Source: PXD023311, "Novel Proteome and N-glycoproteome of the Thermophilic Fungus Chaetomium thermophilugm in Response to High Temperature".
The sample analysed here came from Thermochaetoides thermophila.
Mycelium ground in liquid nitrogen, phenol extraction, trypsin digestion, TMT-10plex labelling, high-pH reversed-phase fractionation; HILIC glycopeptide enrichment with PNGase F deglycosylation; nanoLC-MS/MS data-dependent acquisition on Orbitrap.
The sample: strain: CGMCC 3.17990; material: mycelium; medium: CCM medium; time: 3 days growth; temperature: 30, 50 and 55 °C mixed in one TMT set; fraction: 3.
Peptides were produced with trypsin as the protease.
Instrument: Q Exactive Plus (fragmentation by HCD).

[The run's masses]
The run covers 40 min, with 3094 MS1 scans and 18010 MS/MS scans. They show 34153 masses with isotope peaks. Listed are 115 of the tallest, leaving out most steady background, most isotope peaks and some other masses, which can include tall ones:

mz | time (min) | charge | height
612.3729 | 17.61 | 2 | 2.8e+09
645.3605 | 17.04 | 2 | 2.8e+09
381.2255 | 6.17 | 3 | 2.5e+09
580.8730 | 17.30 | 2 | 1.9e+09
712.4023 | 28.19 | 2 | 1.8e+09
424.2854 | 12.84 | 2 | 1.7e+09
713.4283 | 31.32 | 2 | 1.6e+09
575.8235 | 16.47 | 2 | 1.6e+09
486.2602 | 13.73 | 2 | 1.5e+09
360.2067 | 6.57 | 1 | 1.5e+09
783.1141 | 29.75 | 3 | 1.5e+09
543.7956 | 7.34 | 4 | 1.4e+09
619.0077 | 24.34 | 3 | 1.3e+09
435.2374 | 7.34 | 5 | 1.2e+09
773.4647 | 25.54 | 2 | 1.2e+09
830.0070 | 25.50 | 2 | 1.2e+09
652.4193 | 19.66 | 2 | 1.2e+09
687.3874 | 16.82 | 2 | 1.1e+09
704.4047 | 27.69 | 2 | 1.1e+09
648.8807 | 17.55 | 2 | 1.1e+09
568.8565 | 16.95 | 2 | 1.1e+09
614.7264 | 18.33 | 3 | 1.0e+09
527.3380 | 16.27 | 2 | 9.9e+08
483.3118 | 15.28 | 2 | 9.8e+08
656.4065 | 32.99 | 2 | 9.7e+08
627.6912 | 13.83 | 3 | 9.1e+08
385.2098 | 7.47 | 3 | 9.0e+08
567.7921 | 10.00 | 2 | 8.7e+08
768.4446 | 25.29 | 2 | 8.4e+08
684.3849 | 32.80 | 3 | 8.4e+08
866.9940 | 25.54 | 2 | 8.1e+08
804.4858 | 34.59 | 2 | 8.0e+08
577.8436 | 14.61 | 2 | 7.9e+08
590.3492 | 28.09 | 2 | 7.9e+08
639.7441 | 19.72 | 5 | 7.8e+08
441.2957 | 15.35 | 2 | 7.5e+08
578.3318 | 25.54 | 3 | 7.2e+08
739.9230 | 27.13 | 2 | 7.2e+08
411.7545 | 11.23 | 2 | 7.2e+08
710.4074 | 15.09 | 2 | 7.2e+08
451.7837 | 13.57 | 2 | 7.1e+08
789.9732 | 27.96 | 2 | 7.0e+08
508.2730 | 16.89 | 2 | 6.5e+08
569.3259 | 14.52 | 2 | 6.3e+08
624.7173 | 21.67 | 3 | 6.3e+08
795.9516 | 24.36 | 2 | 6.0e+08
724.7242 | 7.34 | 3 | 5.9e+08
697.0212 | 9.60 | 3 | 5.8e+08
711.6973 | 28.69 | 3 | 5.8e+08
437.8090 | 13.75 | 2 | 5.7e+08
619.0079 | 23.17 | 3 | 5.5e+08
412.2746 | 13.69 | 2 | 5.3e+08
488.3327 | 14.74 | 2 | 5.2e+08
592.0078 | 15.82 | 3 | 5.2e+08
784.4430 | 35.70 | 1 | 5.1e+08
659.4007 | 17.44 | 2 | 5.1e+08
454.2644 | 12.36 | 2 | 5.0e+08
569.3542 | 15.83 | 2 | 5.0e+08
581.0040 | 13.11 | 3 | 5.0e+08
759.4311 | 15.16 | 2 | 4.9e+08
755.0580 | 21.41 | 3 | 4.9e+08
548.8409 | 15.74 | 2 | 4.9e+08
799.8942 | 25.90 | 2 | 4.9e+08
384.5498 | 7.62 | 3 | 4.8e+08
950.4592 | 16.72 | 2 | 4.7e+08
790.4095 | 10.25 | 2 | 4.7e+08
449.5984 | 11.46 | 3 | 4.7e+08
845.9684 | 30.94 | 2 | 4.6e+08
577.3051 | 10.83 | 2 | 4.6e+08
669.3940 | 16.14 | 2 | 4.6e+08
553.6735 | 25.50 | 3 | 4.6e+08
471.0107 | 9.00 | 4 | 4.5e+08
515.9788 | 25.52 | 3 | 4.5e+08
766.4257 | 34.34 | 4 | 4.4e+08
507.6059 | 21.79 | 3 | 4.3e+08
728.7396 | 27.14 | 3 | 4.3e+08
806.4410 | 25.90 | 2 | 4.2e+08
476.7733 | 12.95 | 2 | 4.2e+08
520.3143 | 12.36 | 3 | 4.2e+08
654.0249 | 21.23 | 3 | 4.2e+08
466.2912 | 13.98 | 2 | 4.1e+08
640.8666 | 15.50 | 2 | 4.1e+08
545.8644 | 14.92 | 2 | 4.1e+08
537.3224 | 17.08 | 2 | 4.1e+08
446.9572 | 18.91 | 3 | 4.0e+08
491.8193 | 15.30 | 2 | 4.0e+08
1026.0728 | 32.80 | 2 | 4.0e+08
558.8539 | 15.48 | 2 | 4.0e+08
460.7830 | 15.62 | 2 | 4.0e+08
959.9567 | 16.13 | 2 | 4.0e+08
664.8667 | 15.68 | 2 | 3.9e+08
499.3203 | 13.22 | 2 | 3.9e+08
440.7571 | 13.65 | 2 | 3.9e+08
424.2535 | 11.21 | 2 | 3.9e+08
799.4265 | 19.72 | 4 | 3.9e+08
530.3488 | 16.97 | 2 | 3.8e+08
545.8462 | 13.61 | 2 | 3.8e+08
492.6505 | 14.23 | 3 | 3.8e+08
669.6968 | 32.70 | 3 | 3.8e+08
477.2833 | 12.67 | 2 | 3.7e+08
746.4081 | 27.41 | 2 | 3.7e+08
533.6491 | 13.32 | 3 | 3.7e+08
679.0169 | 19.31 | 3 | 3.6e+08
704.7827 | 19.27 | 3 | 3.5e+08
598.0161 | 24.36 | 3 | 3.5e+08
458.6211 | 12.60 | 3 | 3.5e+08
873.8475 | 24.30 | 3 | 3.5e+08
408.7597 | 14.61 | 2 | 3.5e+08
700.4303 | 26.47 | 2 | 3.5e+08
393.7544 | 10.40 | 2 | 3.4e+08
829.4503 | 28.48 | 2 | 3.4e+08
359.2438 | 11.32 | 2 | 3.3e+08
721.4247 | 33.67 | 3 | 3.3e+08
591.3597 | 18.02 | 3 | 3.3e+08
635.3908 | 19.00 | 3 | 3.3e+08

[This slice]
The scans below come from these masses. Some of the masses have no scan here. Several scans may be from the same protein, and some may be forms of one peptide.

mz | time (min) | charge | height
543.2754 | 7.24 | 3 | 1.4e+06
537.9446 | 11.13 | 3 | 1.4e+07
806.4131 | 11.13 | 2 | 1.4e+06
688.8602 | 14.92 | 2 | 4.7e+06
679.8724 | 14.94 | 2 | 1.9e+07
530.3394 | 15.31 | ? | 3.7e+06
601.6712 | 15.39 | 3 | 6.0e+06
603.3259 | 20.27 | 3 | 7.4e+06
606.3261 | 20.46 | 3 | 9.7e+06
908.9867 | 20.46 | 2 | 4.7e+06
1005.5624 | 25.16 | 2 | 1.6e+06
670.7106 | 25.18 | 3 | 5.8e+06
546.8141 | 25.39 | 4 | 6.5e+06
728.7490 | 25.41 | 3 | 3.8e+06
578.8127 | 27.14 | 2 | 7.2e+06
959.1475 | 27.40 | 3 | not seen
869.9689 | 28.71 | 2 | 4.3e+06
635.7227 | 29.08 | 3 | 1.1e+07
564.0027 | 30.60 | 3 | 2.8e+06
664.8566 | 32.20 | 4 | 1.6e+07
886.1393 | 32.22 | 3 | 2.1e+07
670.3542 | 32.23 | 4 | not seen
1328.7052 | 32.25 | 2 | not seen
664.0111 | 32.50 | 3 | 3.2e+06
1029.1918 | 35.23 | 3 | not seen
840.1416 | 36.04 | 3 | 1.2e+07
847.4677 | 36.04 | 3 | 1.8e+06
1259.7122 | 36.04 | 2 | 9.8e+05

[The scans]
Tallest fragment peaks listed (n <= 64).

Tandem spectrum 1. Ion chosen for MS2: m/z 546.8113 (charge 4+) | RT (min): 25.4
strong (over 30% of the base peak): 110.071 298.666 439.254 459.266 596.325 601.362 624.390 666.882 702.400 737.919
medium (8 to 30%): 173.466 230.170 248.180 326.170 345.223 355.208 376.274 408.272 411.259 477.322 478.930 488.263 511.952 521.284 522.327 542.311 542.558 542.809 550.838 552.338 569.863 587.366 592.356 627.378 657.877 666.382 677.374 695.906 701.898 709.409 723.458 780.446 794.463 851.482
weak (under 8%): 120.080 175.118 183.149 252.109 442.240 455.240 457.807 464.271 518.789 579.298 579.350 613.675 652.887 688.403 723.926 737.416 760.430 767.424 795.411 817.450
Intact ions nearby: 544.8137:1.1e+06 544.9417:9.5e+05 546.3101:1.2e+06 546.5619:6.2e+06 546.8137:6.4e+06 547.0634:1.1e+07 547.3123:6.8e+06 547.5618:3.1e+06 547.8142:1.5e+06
What it could be:
* [TMT6plex]-IK[TMT6plex]DVEGTMAAIHNLGR isolated at M+1 (strong)
Source protein: Nucleoporin NUP159 (NUP159, G0SBS8, Chaetomium thermophilum)
What each peak is: y1+ +R 175.118; y3+ +LG 345.223; y4+ +N 459.266; y5+ +H 596.325; y5++ 298.666; y6+ +I 709.409; y6++ 355.208; y7+ +A 780.446; y8+ +A 851.482; b3++ +[TMT6plex]-IK[TMT6plex]D 408.272; b4++ +V 457.807; b5++ +E 522.327; b6++ +G 550.838; b7++ +T 601.362; b8++ +M 666.882; b9++ +A 702.400; b10++ +A 737.919; b11++ +I 794.463; b13+++ +HN 613.675; y4-NH3+ 442.240; y5-NH3+ 579.298; b7-H2O++ 592.356; b8-H2O++ 657.877; prec-NH3++++ 542.311; internal-HN 252.109; imm. H 110.071; whole tag 230.170; prec-NH3++++ 13C 542.558; prec-NH3++++ 13C2 542.809

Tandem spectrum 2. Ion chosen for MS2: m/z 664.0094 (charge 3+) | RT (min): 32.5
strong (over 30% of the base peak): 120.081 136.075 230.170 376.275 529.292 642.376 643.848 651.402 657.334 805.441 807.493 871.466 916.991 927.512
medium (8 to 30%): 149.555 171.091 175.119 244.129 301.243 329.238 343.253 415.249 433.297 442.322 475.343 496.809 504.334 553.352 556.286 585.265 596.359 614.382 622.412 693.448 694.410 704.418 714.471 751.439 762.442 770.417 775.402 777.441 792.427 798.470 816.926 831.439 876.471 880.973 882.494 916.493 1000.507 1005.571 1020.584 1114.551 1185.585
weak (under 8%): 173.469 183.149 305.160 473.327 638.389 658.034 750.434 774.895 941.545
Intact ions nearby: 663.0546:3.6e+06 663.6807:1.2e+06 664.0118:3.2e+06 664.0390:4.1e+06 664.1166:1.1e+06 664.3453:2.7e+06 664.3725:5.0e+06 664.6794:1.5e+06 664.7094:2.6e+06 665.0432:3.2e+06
What it could be:
* [TMT6plex]-NANLYANETLTSFFR (very strong)
Source protein: Chromatin assembly factor 1-like protein (CTHT_0059200, G0SD74, Chaetomium thermophilum)
What each peak is: y1+ +R 175.119; y4+ +SFF 556.286; y5+ +T 657.334; y6+ +L 770.417; y7+ +T 871.466; y8+ +E 1000.507; y9+ +N 1114.551; y10+ +A 1185.585; b2+ +[TMT6plex]-NA 415.249; b3+ +N 529.292; b4+ +L 642.376; b5+ +Y 805.441; b6+ +A 876.471; y2-NH3+ 305.160; a4+ 614.382; a5+ 777.441; imm. F 120.081; imm. Y 136.075; whole tag 230.170

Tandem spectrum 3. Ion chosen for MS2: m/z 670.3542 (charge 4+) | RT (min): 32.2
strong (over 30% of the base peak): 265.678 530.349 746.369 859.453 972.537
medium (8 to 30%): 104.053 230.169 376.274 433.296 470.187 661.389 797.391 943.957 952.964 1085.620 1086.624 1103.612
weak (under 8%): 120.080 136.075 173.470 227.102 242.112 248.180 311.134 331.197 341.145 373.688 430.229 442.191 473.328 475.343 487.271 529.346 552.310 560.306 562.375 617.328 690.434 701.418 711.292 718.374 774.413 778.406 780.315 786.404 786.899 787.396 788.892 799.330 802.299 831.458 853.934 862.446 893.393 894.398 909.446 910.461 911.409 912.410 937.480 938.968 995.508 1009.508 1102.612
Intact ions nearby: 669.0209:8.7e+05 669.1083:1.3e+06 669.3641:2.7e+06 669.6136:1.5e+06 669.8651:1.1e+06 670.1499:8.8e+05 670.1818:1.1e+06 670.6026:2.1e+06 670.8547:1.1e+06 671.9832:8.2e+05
What it could be:
* [TMT6plex]-C[Carbamidomethyl]GLGELLLPENEPGSSIMPGK[TMT6plex] with a sodium ion in place of a proton (+21.982 Da); the site is not settled (strong)
Source protein: fumarate hydratase (CTHT_0012530, G0S168, Chaetomium thermophilum)
What each peak is: y1+ +K[TMT6plex] 376.274; y2+ +G 433.296; y3+ +P 530.349; y3++ 265.678; y4+ +M 661.389; y4++ 331.197; y9+ 1102.612; y13++ 797.391; y14++ +L 853.934; b3+ +[TMT6plex]-C[Carbamidomethyl]GL 560.306; b4+ +G 617.328; b5+ +E 746.369; b6+ +L 859.453; b7+ +L 972.537; b8+ +L 1085.620; a5+ 718.374; a6+ 831.458; internal-PE 227.102; internal-PGS 242.112; internal-PEN 341.145; imm. M 104.053; whole tag 230.169; b8+ 13C 1086.624; y9+ 13C 1103.612

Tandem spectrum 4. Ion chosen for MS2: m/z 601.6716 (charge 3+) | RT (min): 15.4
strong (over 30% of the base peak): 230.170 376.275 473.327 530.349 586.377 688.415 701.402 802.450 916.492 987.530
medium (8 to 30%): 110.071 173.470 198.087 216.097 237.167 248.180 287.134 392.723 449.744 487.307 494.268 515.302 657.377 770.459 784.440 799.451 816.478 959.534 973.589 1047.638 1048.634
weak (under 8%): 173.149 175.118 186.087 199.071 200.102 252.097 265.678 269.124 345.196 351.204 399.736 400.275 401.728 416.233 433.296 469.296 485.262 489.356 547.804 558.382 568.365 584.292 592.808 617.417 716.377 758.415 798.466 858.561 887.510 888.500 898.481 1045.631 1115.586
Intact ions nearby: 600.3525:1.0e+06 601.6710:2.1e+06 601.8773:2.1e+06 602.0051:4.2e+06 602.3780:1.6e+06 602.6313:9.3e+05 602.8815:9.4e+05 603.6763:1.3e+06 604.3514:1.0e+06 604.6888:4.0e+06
What it could be:
* [TMT6plex]-GLSVDTNAQSAGPK[TMT6plex] (very strong)
Source protein: Chromatin assembly factor 1-like protein (CTHT_0059200, G0SD74, Chaetomium thermophilum)
What each peak is: y1+ +K[TMT6plex] 376.275; y2+ +P 473.327; y2++ 237.167; y3+ +G 530.349; y3++ 265.678; y5+ +SA 688.415; y6+ +Q 816.478; y7+ +A 887.510; b2+ +[TMT6plex]-GL 400.275; b3+ +S 487.307; b4+ +V 586.377; b5+ +D 701.402; b6+ +T 802.450; b7+ +N 916.492; b8+ +A 987.530; b9+ +Q 1115.586; y6-H2O+ 798.466; y6-NH3+ 799.451; y6-H2O++ 399.736; b3-H2O+ 469.296; b4-H2O+ 568.365; b6-H2O+ 784.440; b7-H2O+ 898.481; a4+ 558.382; a7+ 888.500; a8+ 959.534; internal-NA 186.087; internal-TN-H2O 198.087; internal-AQ 200.102; internal-TN 216.097; internal-TNA-H2O 269.124; internal-TNA 287.134; whole tag 230.170

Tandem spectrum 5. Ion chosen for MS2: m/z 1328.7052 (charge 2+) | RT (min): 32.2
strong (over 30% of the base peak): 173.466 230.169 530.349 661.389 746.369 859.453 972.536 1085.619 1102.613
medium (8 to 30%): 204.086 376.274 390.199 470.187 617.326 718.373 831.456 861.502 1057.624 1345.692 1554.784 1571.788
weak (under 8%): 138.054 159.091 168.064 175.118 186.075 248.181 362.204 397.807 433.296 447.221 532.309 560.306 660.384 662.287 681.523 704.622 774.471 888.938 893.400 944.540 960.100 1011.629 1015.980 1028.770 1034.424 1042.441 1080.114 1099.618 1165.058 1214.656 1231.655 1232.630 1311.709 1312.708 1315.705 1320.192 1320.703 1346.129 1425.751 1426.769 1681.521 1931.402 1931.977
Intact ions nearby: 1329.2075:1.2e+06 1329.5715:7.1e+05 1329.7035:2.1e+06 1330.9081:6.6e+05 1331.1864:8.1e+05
Relative to scan 3, the neutral mass is about 21.99 Da lighter. The peaks in common include that scan's b6+, b7+, b8+, y1+, y2+, y3+, y4+ and y9+.
What it could be:
* [TMT6plex]-C[Carbamidomethyl]GLGELLLPENEPGSSIMPGK[TMT6plex] (very strong)
Source protein: fumarate hydratase (CTHT_0012530, G0S168, Chaetomium thermophilum)
What each peak is: y1+ +K[TMT6plex] 376.274; y2+ +G 433.296; y3+ +P 530.349; y4+ +M 661.389; y5+ +I 774.471; y6+ +S 861.502; y9+ +PGS 1102.613; y10+ +E 1231.655; y11+ +N 1345.692; y13+ +PE 1571.788; b1+ +[TMT6plex]-C[Carbamidomethyl] 390.199; b2+ +G 447.221; b3+ +L 560.306; b4+ +G 617.326; b5+ +E 746.369; b6+ +L 859.453; b7+ +L 972.536; b8+ +L 1085.619; b10+ +PE 1311.709; b11+ +N 1425.751; b12+ +E 1554.784; a1+ 362.204; a3+ 532.309; a5+ 718.373; a6+ 831.456; a7+ 944.540; a8+ 1057.624; prec-NH3++ 1320.192; internal-PENE 470.187; whole tag 230.169; b10+ 13C 1312.708; prec-NH3++ 13C 1320.703

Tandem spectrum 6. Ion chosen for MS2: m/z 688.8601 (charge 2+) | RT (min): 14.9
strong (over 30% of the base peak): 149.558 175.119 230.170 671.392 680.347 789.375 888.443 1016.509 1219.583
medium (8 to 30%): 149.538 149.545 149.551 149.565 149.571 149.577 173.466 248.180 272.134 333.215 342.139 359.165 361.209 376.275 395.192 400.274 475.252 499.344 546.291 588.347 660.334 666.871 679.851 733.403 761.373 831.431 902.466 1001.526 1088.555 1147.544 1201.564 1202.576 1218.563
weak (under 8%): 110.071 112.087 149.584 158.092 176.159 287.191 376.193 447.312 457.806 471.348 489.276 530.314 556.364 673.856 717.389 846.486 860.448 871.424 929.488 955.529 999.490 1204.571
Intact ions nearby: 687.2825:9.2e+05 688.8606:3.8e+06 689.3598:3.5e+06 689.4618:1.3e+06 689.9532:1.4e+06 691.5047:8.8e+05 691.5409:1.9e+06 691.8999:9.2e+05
What it could be:
* [TMT6plex]-MNANEVISNR (very strong)
Source protein: fumarate hydratase (CTHT_0012530, G0S168, Chaetomium thermophilum)
What each peak is: y1+ +R 175.119; y3+ +SN 376.193; y4+ +I 489.276; y5+ +V 588.347; y6+ +E 717.389; y7+ +N 831.431; y8+ +A 902.466; y9+ +N 1016.509; b1+ +[TMT6plex]-M 361.209; b2+ +N 475.252; b3+ +A 546.291; b4+ +N 660.334; b5+ +E 789.375; b6+ +V 888.443; b7+ +I 1001.526; b8+ +S 1088.555; y1-NH3+ 158.092; y2-NH3+ 272.134; y3-NH3+ 359.165; y9-NH3+ 999.490; b6-NH3+ 871.424; a1+ 333.215; a6+ 860.448; prec-H2O++ 679.851; prec-NH3++ 680.347; imm. R-NH3 112.087; whole tag 230.170

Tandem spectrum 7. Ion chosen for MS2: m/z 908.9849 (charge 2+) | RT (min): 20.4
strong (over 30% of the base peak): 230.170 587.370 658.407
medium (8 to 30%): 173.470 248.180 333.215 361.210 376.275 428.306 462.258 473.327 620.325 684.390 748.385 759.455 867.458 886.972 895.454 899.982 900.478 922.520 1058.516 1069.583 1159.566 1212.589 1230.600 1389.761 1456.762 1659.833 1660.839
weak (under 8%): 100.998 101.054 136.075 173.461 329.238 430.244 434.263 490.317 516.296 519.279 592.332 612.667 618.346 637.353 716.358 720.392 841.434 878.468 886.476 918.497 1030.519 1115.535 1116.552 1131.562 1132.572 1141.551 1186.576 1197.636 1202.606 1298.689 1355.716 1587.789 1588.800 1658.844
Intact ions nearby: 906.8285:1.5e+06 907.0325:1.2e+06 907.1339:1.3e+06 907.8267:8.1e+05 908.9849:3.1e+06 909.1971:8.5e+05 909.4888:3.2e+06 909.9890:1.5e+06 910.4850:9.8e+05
What it could be:
* [TMT6plex]-MTGTQFYTAPNK[TMT6plex] (very strong)
Source protein: fumarate hydratase (CTHT_0012530, G0S168, Chaetomium thermophilum)
What each peak is: y1+ +K[TMT6plex] 376.275; y2+ +N 490.317; y3+ +P 587.370; y4+ +A 658.407; y5+ +T 759.455; y6+ +Y 922.520; y7+ +F 1069.583; y8+ +Q 1197.636; y9+ +T 1298.689; y10+ +G 1355.716; y11+ +T 1456.762; b1+ +[TMT6plex]-M 361.210; b2+ +T 462.258; b3+ +G 519.279; b4+ +T 620.325; b5+ +Q 748.385; b6+ +F 895.454; b7+ +Y 1058.516; b8+ +T 1159.566; b9+ +A 1230.600; b8-H2O+ 1141.551; b9-H2O+ 1212.589; a1+ 333.215; a2+ 434.263; a4+ 592.332; a5+ 720.392; a6+ 867.458; a7+ 1030.519; a8+ 1131.562; a9+ 1202.606; prec-H2O++ 899.982; prec-NH3++ 900.478; imm. Y 136.075; whole tag 230.170; a8+ 13C 1132.572

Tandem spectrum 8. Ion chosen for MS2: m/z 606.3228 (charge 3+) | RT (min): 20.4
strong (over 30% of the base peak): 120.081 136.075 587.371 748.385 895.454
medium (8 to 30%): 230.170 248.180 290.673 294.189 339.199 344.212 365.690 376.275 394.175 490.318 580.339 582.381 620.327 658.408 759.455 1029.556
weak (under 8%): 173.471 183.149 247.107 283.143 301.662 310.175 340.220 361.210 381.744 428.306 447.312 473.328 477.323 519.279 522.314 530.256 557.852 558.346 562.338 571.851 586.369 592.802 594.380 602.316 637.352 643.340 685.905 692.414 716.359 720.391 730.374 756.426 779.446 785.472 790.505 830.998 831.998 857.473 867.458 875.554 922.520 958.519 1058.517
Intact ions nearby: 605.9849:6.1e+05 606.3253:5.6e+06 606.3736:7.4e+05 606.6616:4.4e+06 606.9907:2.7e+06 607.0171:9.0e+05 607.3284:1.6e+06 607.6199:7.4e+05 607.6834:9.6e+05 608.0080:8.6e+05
Same neutral mass as scan 7, at another charge and at about the same time. Recurring here: that scan's b6+, b7+, y1+, y2+, y3+, y4+, y5+ and y6+.
What it could be:
* [TMT6plex]-MTGTQFYTAPNK[TMT6plex] (strong)
Source protein: fumarate hydratase (CTHT_0012530, G0S168, Chaetomium thermophilum)
What each peak is: y1+ +K[TMT6plex] 376.275; y2+ +N 490.318; y3+ +P 587.371; y3++ 294.189; y4+ +A 658.408; y5+ +T 759.455; y6+ +Y 922.520; b1+ +[TMT6plex]-M 361.210; b3+ +TG 519.279; b4+ +T 620.327; b5+ +Q 748.385; b6+ +F 895.454; b7+ +Y 1058.517; b4-H2O+ 602.316; b5-H2O+ 730.374; a5+ 720.391; a6+ 867.458; imm. F 120.081; imm. Y 136.075; whole tag 230.170
Probably co-isolated: [TMT6plex]-HVNPIATTLIPEER (3+, m/z 607.02): y4+ 530.256; b3+ 580.339; y5+ 643.340; y6+ 756.426; y7+ 857.473; y8+ 958.519; y9+ 1029.556

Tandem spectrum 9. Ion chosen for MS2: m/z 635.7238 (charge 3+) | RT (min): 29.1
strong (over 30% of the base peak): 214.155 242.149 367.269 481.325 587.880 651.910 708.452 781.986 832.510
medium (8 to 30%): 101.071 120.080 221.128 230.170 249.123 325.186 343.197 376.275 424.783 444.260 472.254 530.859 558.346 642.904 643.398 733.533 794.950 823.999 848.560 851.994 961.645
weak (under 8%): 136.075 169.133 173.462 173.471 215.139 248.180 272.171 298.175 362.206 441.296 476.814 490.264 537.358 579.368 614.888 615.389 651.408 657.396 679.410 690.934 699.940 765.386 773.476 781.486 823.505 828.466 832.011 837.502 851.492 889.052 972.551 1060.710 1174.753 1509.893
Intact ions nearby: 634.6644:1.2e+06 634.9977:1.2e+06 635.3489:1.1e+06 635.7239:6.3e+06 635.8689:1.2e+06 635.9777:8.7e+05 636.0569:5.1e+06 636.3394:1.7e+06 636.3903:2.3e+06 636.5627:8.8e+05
What it could be: not identified

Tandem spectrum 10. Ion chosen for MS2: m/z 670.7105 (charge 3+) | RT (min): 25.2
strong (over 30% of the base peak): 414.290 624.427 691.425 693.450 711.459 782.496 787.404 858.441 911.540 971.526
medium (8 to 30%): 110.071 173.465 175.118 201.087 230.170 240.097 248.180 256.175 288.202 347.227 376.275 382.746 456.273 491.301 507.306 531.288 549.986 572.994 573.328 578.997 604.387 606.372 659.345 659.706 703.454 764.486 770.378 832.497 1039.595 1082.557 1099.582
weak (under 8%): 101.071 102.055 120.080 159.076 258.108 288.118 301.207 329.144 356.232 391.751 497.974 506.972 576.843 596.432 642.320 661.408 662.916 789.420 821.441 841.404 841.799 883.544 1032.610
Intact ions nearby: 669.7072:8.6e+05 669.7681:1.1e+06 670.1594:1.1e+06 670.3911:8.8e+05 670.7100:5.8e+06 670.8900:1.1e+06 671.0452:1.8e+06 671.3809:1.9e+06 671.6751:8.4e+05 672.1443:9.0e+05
What it could be:
* [TMT6plex]-ALPLSAEQLAQQNELR (very strong)
Source protein: Nucleoporin NUP159 (NUP159, G0SBS8, Chaetomium thermophilum)
What each peak is: y1+ +R 175.118; y2+ +L 288.202; y4+ +NE 531.288; y5+ +Q 659.345; y6+ +Q 787.404; y7+ +A 858.441; y8+ +L 971.526; y9+ +Q 1099.582; b1+ +[TMT6plex]-A 301.207; b2+ +L 414.290; b4+ +PL 624.427; b5+ +S 711.459; b6+ +A 782.496; b7+ +E 911.540; b8+ +Q 1039.595; y5-NH3+ 642.320; y6-NH3+ 770.378; y9-NH3+ 1082.557; b5-H2O+ 693.450; b6-H2O+ 764.486; a4+ 596.432; a7+ 883.544; internal-SA 159.076; internal-AE 201.087; internal-EQ-H2O 240.097; internal-EQ 258.108; internal-SAE 288.118; internal-AEQ 329.144; imm. Q 101.071; imm. E 102.055; whole tag 230.170

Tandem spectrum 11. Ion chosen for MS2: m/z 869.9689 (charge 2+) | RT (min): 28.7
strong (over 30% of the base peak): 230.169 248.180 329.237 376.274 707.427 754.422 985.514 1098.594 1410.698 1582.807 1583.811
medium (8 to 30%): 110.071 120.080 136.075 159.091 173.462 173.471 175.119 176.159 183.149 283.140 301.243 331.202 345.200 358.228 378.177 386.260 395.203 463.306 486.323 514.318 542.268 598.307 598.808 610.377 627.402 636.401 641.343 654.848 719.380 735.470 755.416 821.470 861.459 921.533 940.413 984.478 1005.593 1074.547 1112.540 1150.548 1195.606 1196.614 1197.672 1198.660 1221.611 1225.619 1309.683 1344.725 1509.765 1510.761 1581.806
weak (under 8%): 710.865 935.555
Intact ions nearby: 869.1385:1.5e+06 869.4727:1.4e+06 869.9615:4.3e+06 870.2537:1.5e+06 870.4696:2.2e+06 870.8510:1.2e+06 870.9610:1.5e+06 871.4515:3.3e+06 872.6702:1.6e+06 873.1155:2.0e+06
What it could be:
* [TMT6plex]-VGQLQDDIVFYGR (very strong)
Source protein: U3 small nucleolar RNA-associated protein 22 (CTHT_0016900, G0S2E0, Chaetomium thermophilum)
What each peak is: y1+ +R 175.119; y3+ +YG 395.203; y4+ +F 542.268; y5+ +V 641.343; y6+ +I 754.422; y8+ +DD 984.478; y9+ +Q 1112.540; y10+ +L 1225.619; y12+ +GQ 1410.698; b1+ +[TMT6plex]-V 329.237; b2+ +G 386.260; b3+ +Q 514.318; b4+ +L 627.402; b7+ +QDD 985.514; b8+ +I 1098.594; b9+ +V 1197.672; b10+ +F 1344.725; y3-NH3+ 378.177; b4-NH3+ 610.377; a1+ 301.243; a3+ 486.323; prec-NH3++ 861.459; imm. F 120.080; imm. Y 136.075; whole tag 230.169
Probably co-isolated: [TMT6plex]-HLGVVGEC[Carbamidomethyl]NIQYALNPFSK[TMT6plex] (3+, m/z 868.80): y1+ 376.274; y2+ 463.306; b4+ 636.401; y4+ 707.427; b5+ 735.470; y5+ 821.470; b7+ 921.533; y7+ 1005.593; b9+ 1195.606

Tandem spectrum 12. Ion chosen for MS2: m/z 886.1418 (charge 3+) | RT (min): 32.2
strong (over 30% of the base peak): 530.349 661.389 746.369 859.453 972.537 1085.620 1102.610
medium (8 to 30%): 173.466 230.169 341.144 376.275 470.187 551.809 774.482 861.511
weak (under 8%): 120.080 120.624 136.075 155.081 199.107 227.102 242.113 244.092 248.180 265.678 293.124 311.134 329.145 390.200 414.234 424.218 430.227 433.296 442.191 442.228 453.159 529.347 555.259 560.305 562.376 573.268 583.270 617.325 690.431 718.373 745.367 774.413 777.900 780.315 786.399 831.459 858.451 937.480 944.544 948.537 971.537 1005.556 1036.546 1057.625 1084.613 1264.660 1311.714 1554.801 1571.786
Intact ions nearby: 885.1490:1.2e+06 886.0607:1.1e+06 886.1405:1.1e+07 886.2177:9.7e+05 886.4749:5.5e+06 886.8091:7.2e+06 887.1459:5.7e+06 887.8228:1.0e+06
The same neutral mass as scan 5, at another charge and at about the same time. Recurring here: scan 5's b12+, y1+, y2+, y3+, y4+, y6+, y9+ and y13+.
What it could be:
* [TMT6plex]-C[Carbamidomethyl]GLGELLLPENEPGSSIMPGK[TMT6plex] (very strong)
Source protein: fumarate hydratase (CTHT_0012530, G0S168, Chaetomium thermophilum)
What each peak is: y1+ +K[TMT6plex] 376.275; y2+ +G 433.296; y3+ +P 530.349; y3++ 265.678; y4+ +M 661.389; y6+ +SI 861.511; y7+ +S 948.537; y8+ +G 1005.556; y9+ +P 1102.610; y9++ 551.809; y13+ 1571.786; y13++ 786.399; b1+ +[TMT6plex]-C[Carbamidomethyl] 390.200; b3+ +GL 560.305; b4+ +G 617.325; b5+ +E 746.369; b6+ +L 859.453; b7+ +L 972.537; b8+ +L 1085.620; b10+ +PE 1311.714; b12+ +NE 1554.801; a5+ 718.373; a6+ 831.459; a7+ 944.544; a8+ 1057.625; internal-PG 155.081; internal-PE-CO 199.107; internal-PE 227.102; internal-PGS 242.113; internal-EN 244.092; internal-PGSS 329.145; internal-PEN 341.144; internal-PGSSI 442.228; internal-PENE 470.187; internal-PGSSIM 573.268; whole tag 230.169

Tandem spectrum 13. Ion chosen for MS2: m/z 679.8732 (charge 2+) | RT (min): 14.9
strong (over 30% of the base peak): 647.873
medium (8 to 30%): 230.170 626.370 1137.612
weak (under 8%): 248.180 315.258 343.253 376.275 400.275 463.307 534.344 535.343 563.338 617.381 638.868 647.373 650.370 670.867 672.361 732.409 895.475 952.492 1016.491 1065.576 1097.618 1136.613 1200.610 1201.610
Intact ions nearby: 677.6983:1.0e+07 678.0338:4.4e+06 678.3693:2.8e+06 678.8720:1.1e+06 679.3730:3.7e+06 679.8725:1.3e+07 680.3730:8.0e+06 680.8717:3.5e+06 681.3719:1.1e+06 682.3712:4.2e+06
What it could be:
* [TMT6plex]-IGYDM[Oxidation]ASK[TMT6plex] (strong)
Source protein: fumarate hydratase (CTHT_0012530, G0S168, Chaetomium thermophilum)
What each peak is: y1+ +K[TMT6plex] 376.275; y2+ +S 463.307; y3+ +A 534.344; y7+ 1016.491; b1+ +[TMT6plex]-I 343.253; b2+ +G 400.275; b3+ +Y 563.338; y4-CH4SO+ 617.381; y5-CH4SO+ 732.409; y6-CH4SO+ 895.475; y7-CH4SO+ 952.492; a1+ 315.258; a3+ 535.343; prec-CH4SO++ 647.873; prec-H2O++ 670.867; whole tag 230.170

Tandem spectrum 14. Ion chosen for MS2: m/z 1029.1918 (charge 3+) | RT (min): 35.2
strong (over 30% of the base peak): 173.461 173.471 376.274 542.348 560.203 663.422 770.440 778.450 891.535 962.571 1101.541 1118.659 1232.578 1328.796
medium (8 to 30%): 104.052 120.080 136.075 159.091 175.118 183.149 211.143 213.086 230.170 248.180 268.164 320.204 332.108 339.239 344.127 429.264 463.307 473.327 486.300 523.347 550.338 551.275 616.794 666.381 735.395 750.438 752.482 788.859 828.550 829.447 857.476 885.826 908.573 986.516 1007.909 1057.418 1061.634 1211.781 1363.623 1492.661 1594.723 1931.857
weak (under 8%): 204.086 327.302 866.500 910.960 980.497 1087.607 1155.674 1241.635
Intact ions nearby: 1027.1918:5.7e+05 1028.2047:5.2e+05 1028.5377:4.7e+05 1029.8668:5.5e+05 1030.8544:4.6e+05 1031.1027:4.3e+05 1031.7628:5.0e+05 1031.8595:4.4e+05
What it could be:
* [TMT6plex]-AQLPMSEDMMETYPIGVALDLSSK[TMT6plex] isolated at M+1 (very strong)
Source protein: Nucleoporin NUP159 (NUP159, G0SBS8, Chaetomium thermophilum)
What each peak is: y1+ +K[TMT6plex] 376.274; y2+ +S 463.307; y3+ +S 550.338; y4+ +L 663.422; y5+ +D 778.450; y6+ +L 891.535; y7+ +A 962.571; y8+ +V 1061.634; y9+ +G 1118.659; y11+ +PI 1328.796; b2+ +[TMT6plex]-AQ 429.264; b3+ +L 542.348; b5+ +PM 770.440; b6+ +S 857.476; b7+ +E 986.516; b8+ +D 1101.541; b9+ +M 1232.578; b10+ +M 1363.623; b11+ +E 1492.661; internal-LP-CO 183.149; internal-LP 211.143; internal-PIG 268.164; internal-SED 332.108; internal-PMSED 560.203; imm. M 104.052; imm. Y 136.075; whole tag 230.170

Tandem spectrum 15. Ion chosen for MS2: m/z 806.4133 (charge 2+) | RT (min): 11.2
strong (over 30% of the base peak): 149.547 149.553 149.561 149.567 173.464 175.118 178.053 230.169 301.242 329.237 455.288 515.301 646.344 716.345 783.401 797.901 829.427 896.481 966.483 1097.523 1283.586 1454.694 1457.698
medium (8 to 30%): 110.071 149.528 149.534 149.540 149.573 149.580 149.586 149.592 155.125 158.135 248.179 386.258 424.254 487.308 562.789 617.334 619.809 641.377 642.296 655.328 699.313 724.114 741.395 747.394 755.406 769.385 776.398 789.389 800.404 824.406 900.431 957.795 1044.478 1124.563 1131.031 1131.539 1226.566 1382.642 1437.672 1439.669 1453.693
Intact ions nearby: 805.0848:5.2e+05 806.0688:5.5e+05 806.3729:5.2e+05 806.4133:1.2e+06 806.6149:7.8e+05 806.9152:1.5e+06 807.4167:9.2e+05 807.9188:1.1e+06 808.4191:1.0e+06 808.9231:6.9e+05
What it could be:
* [TMT6plex]-VGEMHINNNAQR (very strong)
Source protein: Uncharacterized protein (CTHT_0001800, G0RZ59, Chaetomium thermophilum)
What each peak is: y1+ +R 175.118; y6+ 716.345; y7+ +I 829.427; y8+ +H 966.483; y9+ +M 1097.523; y10+ +E 1226.566; y11+ +G 1283.586; y11++ 642.296; b1+ +[TMT6plex]-V 329.237; b2+ +G 386.258; b3+ +E 515.301; b4+ +M 646.344; b5+ +H 783.401; b6+ +I 896.481; b8+ +NN 1124.563; b8++ 562.789; b9++ +N 619.809; b10++ +A 655.328; y6-NH3+ 699.313; a1+ 301.242; a3+ 487.308; a5+ 755.406; prec-NH3++ 797.901; imm. H 110.071; whole tag 230.169

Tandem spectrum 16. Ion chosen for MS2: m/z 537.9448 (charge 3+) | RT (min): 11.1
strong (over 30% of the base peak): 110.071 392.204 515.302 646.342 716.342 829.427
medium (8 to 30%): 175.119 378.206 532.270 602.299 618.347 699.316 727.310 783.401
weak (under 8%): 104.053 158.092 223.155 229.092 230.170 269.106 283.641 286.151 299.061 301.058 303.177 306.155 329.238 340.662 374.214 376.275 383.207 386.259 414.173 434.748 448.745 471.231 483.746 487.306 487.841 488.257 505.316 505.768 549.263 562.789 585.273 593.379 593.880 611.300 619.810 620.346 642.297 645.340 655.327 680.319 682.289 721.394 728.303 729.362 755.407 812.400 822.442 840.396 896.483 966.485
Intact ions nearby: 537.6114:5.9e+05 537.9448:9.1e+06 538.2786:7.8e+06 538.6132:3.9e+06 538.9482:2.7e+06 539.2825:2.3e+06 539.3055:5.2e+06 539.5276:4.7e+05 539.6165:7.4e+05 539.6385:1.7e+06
The same neutral mass as scan 15, at another charge and at about the same time. Recurring here: that scan's b8++, b9++, b10++, y1+, y6+, y7+, y8+ and y11++.
What it could be:
* [TMT6plex]-VGEMHINNNAQR (very strong)
Source protein: Uncharacterized protein (CTHT_0001800, G0RZ59, Chaetomium thermophilum)
What each peak is: y1+ +R 175.119; y2+ +Q 303.177; y3+ +A 374.214; y4+ +N 488.257; y5+ +N 602.299; y6+ +N 716.342; y7+ +I 829.427; y8+ +H 966.485; y8++ 483.746; y9++ +M 549.263; y11++ +GE 642.297; b1+ +[TMT6plex]-V 329.238; b2+ +G 386.259; b3+ +E 515.302; b4+ +M 646.342; b5+ +H 783.401; b5++ 392.204; b6+ +I 896.483; b6++ 448.745; b7++ +N 505.768; b8++ +N 562.789; b9++ +N 619.810; b10++ +A 655.327; y1-NH3+ 158.092; y2-NH3+ 286.151; y4-NH3+ 471.231; y5-NH3+ 585.273; y6-NH3+ 699.316; y7-NH3+ 812.400; b9-NH3++ 611.300; a3+ 487.306; a4+ 618.347; a5+ 755.407; prec-NH3+++ 532.270; internal-NN 229.092; internal-MH 269.106; internal-NNNA 414.173; imm. M 104.053; imm. H 110.071; whole tag 230.170

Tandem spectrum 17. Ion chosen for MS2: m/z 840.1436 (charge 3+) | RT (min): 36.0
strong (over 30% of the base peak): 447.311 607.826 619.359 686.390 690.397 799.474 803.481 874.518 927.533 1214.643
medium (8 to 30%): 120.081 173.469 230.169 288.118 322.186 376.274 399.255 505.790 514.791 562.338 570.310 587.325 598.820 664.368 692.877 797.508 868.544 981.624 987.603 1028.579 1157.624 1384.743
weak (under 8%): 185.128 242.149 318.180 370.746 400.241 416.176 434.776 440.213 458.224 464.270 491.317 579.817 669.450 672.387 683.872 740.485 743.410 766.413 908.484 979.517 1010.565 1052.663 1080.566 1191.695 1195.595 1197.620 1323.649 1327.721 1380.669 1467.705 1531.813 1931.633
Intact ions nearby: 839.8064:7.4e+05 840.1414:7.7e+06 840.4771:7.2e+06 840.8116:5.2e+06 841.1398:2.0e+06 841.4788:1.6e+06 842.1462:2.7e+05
What it could be:
* [TMT6plex]-DLEVIQTEGLGFLALAGDAK[TMT6plex] (very strong)
Source protein: Nucleoporin NUP159 (NUP159, G0SBS8, Chaetomium thermophilum)
What each peak is: y1+ +K[TMT6plex] 376.274; y2+ +A 447.311; y3+ +D 562.338; y4+ +G 619.359; y5+ +A 690.397; y6+ +L 803.481; y7+ +A 874.518; y8+ +L 987.603; y10+ +GF 1191.695; b3+ +[TMT6plex]-DLE 587.325; b4+ +V 686.390; b5+ +I 799.474; b6+ +Q 927.533; b7+ +T 1028.579; b8+ +E 1157.624; b9+ +G 1214.643; b10+ +L 1327.721; b11+ +G 1384.743; b12+ +F 1531.813; y5-H2O+ 672.387; b7-H2O+ 1010.565; b9-NH3+ 1197.620; internal-LA 185.128; internal-IQ 242.149; internal-TEG 288.118; internal-LGF 318.180; internal-QTEG 416.176; imm. F 120.081; whole tag 230.169

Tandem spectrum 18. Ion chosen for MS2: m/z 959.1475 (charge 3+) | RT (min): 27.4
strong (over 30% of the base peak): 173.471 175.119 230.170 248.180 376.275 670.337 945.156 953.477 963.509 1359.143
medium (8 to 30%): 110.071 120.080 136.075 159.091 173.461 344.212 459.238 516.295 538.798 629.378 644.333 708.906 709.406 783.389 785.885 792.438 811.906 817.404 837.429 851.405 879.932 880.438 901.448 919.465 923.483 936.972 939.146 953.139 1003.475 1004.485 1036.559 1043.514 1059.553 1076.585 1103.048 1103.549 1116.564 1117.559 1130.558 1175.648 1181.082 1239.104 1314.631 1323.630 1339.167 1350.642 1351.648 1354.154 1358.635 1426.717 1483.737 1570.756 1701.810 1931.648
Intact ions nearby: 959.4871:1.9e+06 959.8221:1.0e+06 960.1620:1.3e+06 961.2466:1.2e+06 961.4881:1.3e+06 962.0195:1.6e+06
What it could be: none found

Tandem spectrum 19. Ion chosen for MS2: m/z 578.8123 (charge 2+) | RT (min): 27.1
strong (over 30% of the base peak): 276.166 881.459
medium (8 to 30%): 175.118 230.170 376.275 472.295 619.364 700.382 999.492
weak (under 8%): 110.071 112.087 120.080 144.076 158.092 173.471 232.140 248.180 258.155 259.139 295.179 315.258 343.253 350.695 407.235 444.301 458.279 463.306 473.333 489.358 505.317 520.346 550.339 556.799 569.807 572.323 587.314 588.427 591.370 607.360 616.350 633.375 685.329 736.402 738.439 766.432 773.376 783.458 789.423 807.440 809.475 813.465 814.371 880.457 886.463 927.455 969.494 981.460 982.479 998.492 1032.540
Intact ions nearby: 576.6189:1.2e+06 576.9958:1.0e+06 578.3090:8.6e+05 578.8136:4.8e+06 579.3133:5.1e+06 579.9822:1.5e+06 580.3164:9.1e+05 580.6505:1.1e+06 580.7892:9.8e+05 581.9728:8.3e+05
What it could be:
* [TMT6plex]-IEFFDTR (very strong)
Source protein: Ubiquitin-like domain-containing protein (CTHT_0034870, G0S6G8, Chaetomium thermophilum)
What each peak is: y1+ +R 175.118; y2+ +T 276.166; y5+ +FFD 685.329; y6+ +E 814.371; b1+ +[TMT6plex]-I 343.253; b2+ +E 472.295; b3+ +F 619.364; b4+ +F 766.432; b5+ +D 881.459; y1-NH3+ 158.092; y2-H2O+ 258.155; y2-NH3+ 259.139; a1+ 315.258; a2+ 444.301; a3+ 591.370; a4+ 738.439; prec-H2O++ 569.807; imm. R-NH3 112.087; imm. F 120.080; whole tag 230.170
Probably co-isolated: [TMT6plex]-GNWADLTLQEK[TMT6plex] (3+, m/z 578.32): y1+ 376.275; y2+ 505.317; b3+ 587.314; y3+ 633.375; b5+ 773.376; b6+ 886.463

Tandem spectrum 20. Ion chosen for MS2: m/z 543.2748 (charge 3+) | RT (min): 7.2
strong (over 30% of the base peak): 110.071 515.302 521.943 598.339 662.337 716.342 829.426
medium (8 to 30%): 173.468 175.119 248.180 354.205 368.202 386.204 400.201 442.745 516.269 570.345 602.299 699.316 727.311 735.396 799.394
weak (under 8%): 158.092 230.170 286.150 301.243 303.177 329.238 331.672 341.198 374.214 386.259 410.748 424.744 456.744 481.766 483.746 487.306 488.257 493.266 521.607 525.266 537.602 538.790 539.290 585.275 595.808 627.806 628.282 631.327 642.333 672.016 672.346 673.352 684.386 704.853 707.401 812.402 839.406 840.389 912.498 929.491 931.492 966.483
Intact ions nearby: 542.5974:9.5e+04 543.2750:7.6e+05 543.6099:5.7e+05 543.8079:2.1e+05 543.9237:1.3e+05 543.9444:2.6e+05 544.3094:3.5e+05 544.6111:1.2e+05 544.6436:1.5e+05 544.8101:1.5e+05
Against scan 16, the neutral mass is about 15.99 Da heavier. Recurring here: that scan's y2+, y3+, y4+, y5+, y6+, y7+, y8+ and y8++. Moved by the same mass, divided by the ion's charge: scan 16's b4+ to 662.337, b5+ to 799.394, b5++ to 400.201, b6++ to 456.744, b9++ to 627.806.
What it could be:
* [TMT6plex]-VGEM[Oxidation]HINNNAQR (very strong)
Source protein: Uncharacterized protein (CTHT_0001800, G0RZ59, Chaetomium thermophilum)
What each peak is: y1+ +R 175.119; y2+ +Q 303.177; y3+ +A 374.214; y4+ +N 488.257; y5+ +N 602.299; y6+ +N 716.342; y7+ +I 829.426; y8+ +H 966.483; y8++ 483.746; b1+ +[TMT6plex]-V 329.238; b2+ +G 386.259; b3+ +E 515.302; b4+ +M[Oxidation] 662.337; b5+ +H 799.394; b5++ 400.201; b6++ +I 456.744; b9++ +NNN 627.806; y1-NH3+ 158.092; y2-NH3+ 286.150; y5-NH3+ 585.275; y6-NH3+ 699.316; y7-NH3+ 812.402; b4-CH4SO+ 598.339; b5-CH4SO+ 735.396; a1+ 301.243; a3+ 487.306; prec-CH4SO+++ 521.943; prec-NH3+++ 537.602; imm. H 110.071; whole tag 230.170

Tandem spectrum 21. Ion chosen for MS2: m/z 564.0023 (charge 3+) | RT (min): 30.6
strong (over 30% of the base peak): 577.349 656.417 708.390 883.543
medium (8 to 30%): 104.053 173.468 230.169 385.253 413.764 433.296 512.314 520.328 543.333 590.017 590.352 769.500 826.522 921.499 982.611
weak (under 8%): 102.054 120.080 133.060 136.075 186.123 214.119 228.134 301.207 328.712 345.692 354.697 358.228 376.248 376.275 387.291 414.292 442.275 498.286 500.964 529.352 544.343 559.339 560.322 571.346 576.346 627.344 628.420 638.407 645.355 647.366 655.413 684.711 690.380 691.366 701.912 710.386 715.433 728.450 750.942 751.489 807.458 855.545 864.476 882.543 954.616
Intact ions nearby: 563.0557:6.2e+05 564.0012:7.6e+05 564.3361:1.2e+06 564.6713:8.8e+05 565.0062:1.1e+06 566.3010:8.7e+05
What it could be: no confident match

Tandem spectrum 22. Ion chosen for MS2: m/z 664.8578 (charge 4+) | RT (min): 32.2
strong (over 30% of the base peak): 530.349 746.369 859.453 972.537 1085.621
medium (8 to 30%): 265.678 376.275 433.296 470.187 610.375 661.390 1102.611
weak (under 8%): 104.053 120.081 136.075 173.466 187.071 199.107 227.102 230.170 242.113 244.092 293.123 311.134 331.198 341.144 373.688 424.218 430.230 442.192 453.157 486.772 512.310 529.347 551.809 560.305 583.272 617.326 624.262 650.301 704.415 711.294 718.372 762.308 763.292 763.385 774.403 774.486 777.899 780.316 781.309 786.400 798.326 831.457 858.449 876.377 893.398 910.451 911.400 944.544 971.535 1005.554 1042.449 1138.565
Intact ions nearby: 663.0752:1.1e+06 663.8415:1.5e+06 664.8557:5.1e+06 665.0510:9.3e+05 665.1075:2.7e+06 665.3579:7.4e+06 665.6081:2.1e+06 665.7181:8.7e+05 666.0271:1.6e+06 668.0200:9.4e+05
Same neutral mass as scan 12, in a different charge state and at about the same time. Shared peaks include that scan's y2+, y3+, y3++, y4+, y8+, y9+, y9++ and y13++.
What it could be:
* [TMT6plex]-C[Carbamidomethyl]GLGELLLPENEPGSSIMPGK[TMT6plex] (very strong)
Source protein: fumarate hydratase (CTHT_0012530, G0S168, Chaetomium thermophilum)
What each peak is: y1+ +K[TMT6plex] 376.275; y2+ +G 433.296; y3+ +P 530.349; y3++ 265.678; y4+ +M 661.390; y4++ 331.198; y8+ 1005.554; y9+ +P 1102.611; y9++ 551.809; y13++ 786.400; b3+ +[TMT6plex]-C[Carbamidomethyl]GL 560.305; b4+ +G 617.326; b5+ +E 746.369; b6+ +L 859.453; b7+ +L 972.537; b8+ +L 1085.621; a5+ 718.372; a6+ 831.457; a7+ 944.544; internal-GE 187.071; internal-PE-CO 199.107; internal-PE 227.102; internal-PGS 242.113; internal-EN 244.092; internal-PEN 341.144; internal-PENE 470.187; internal-PENEPG 624.262; imm. M 104.053; whole tag 230.170

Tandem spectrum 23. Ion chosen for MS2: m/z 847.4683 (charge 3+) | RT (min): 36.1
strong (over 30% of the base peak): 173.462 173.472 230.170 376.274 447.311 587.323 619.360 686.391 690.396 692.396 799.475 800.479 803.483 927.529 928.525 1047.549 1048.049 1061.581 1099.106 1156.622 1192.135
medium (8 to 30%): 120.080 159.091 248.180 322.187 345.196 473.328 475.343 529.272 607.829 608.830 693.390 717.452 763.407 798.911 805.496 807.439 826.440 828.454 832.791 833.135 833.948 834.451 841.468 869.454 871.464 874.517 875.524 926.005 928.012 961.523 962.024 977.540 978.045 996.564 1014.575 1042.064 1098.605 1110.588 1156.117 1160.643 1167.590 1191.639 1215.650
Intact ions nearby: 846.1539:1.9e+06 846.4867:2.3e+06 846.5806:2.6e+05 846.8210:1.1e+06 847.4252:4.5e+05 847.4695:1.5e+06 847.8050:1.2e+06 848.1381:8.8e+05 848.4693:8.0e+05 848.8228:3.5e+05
Relative to scan 17, this peptide measures about 21.97 Da heavier. Recurring here: that scan's b5+, b6+, y1+, y2+, y4+, y5+, y6+ and y7+.
What it could be:
* [TMT6plex]-DLEVIQTEGLGFLALAGDAK[TMT6plex] with a sodium ion in place of a proton (+21.982 Da); the site is not settled (strong)
Source protein: Nucleoporin NUP159 (NUP159, G0SBS8, Chaetomium thermophilum)
What each peak is: y1+ +K[TMT6plex] 376.274; y2+ +A 447.311; y4+ +GD 619.360; y5+ +A 690.396; y6+ +L 803.483; y7+ +A 874.517; y14++ 807.439; y15++ +Q 871.464; y16++ +I 928.012; y17++ +V 977.540; y18++ +E 1042.064; y19++ +L 1098.605; b1+ +[TMT6plex]-D 345.196; b3+ +LE 587.323; b4+ +V 686.391; b5+ +I 799.475; b6+ +Q 927.529; prec-H2O+++ 841.468; imm. F 120.080; whole tag 230.170; y17++ 13C 978.045; y19++ 13C 1099.106

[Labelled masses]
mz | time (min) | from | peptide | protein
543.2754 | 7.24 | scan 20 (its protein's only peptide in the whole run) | [TMT6plex]-VGEM[Oxidation]HINNNAQR | Uncharacterized protein (G0RZ59) (rests on one peptide)
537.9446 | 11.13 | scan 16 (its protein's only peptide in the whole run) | [TMT6plex]-VGEMHINNNAQR | Uncharacterized protein (G0RZ59) (rests on one peptide)
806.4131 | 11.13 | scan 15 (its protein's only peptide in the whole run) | [TMT6plex]-VGEMHINNNAQR | Uncharacterized protein (G0RZ59) (rests on one peptide)
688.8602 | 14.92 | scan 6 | [TMT6plex]-MNANEVISNR | fumarate hydratase (G0S168)
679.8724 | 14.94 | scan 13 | [TMT6plex]-IGYDM[Oxidation]ASK[TMT6plex] | fumarate hydratase (G0S168)
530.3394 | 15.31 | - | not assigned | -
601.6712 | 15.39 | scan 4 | [TMT6plex]-GLSVDTNAQSAGPK[TMT6plex] | Chromatin assembly factor 1-like protein (G0SD74)
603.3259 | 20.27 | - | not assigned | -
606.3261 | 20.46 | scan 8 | [TMT6plex]-MTGTQFYTAPNK[TMT6plex] | fumarate hydratase (G0S168)
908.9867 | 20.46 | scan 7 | [TMT6plex]-MTGTQFYTAPNK[TMT6plex] | fumarate hydratase (G0S168)
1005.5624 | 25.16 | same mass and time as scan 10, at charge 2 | [TMT6plex]-ALPLSAEQLAQQNELR | NUP159
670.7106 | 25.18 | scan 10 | [TMT6plex]-ALPLSAEQLAQQNELR | NUP159
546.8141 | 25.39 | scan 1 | [TMT6plex]-IK[TMT6plex]DVEGTMAAIHNLGR isolated at M+1 | NUP159
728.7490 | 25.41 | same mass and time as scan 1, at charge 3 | [TMT6plex]-IK[TMT6plex]DVEGTMAAIHNLGR isolated at M+1 | NUP159
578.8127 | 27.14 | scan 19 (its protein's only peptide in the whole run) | [TMT6plex]-IEFFDTR | Ubiquitin-like domain-containing protein (G0S6G8) (rests on one peptide)
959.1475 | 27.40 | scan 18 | not assigned | -
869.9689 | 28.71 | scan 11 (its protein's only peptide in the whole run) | [TMT6plex]-VGQLQDDIVFYGR | U3 small nucleolar RNA-associated protein 22 (G0S2E0) (rests on one peptide)
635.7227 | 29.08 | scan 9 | not assigned | -
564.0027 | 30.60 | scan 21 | not assigned | -
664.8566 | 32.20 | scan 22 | [TMT6plex]-C[Carbamidomethyl]GLGELLLPENEPGSSIMPGK[TMT6plex] | fumarate hydratase (G0S168)
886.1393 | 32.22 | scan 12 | [TMT6plex]-C[Carbamidomethyl]GLGELLLPENEPGSSIMPGK[TMT6plex] | fumarate hydratase (G0S168)
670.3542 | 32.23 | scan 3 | [TMT6plex]-C[Carbamidomethyl]GLGELLLPENEPGSSIMPGK[TMT6plex], carrying a sodium ion in place of a proton (+21.982 Da) at an undetermined site | fumarate hydratase (G0S168)
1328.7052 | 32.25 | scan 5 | [TMT6plex]-C[Carbamidomethyl]GLGELLLPENEPGSSIMPGK[TMT6plex] | fumarate hydratase (G0S168)
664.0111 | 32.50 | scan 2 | [TMT6plex]-NANLYANETLTSFFR | Chromatin assembly factor 1-like protein (G0SD74)
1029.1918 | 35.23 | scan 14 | [TMT6plex]-AQLPMSEDMMETYPIGVALDLSSK[TMT6plex] isolated at M+1 | NUP159
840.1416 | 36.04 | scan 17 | [TMT6plex]-DLEVIQTEGLGFLALAGDAK[TMT6plex] | NUP159
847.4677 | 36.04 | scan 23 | [TMT6plex]-DLEVIQTEGLGFLALAGDAK[TMT6plex] + a sodium ion in place of a proton (+21.982 Da) (site open) | NUP159
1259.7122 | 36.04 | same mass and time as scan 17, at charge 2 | [TMT6plex]-DLEVIQTEGLGFLALAGDAK[TMT6plex] | NUP159

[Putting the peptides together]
- Scans 1, 10, 14, 17 and 23: 4 peptides of Nucleoporin NUP159 (NUP159, G0SBS8, Chaetomium thermophilum). These scans cover residues 20-39, 376-399, 1226-1241 and 1271-1286 of its 1481 residues.
- Scans 2 and 4: 2 peptides of Chromatin assembly factor 1-like protein (CTHT_0059200, G0SD74, Chaetomium thermophilum). These scans cover residues 317-331 and 462-475 of its 728 residues.
- Scans 3, 5, 6, 7, 8, 12, 13 and 22: 4 peptides of fumarate hydratase (CTHT_0012530, G0S168, Chaetomium thermophilum). These scans cover residues 179-188, 330-341, 381-401 and 493-500 of its 544 residues.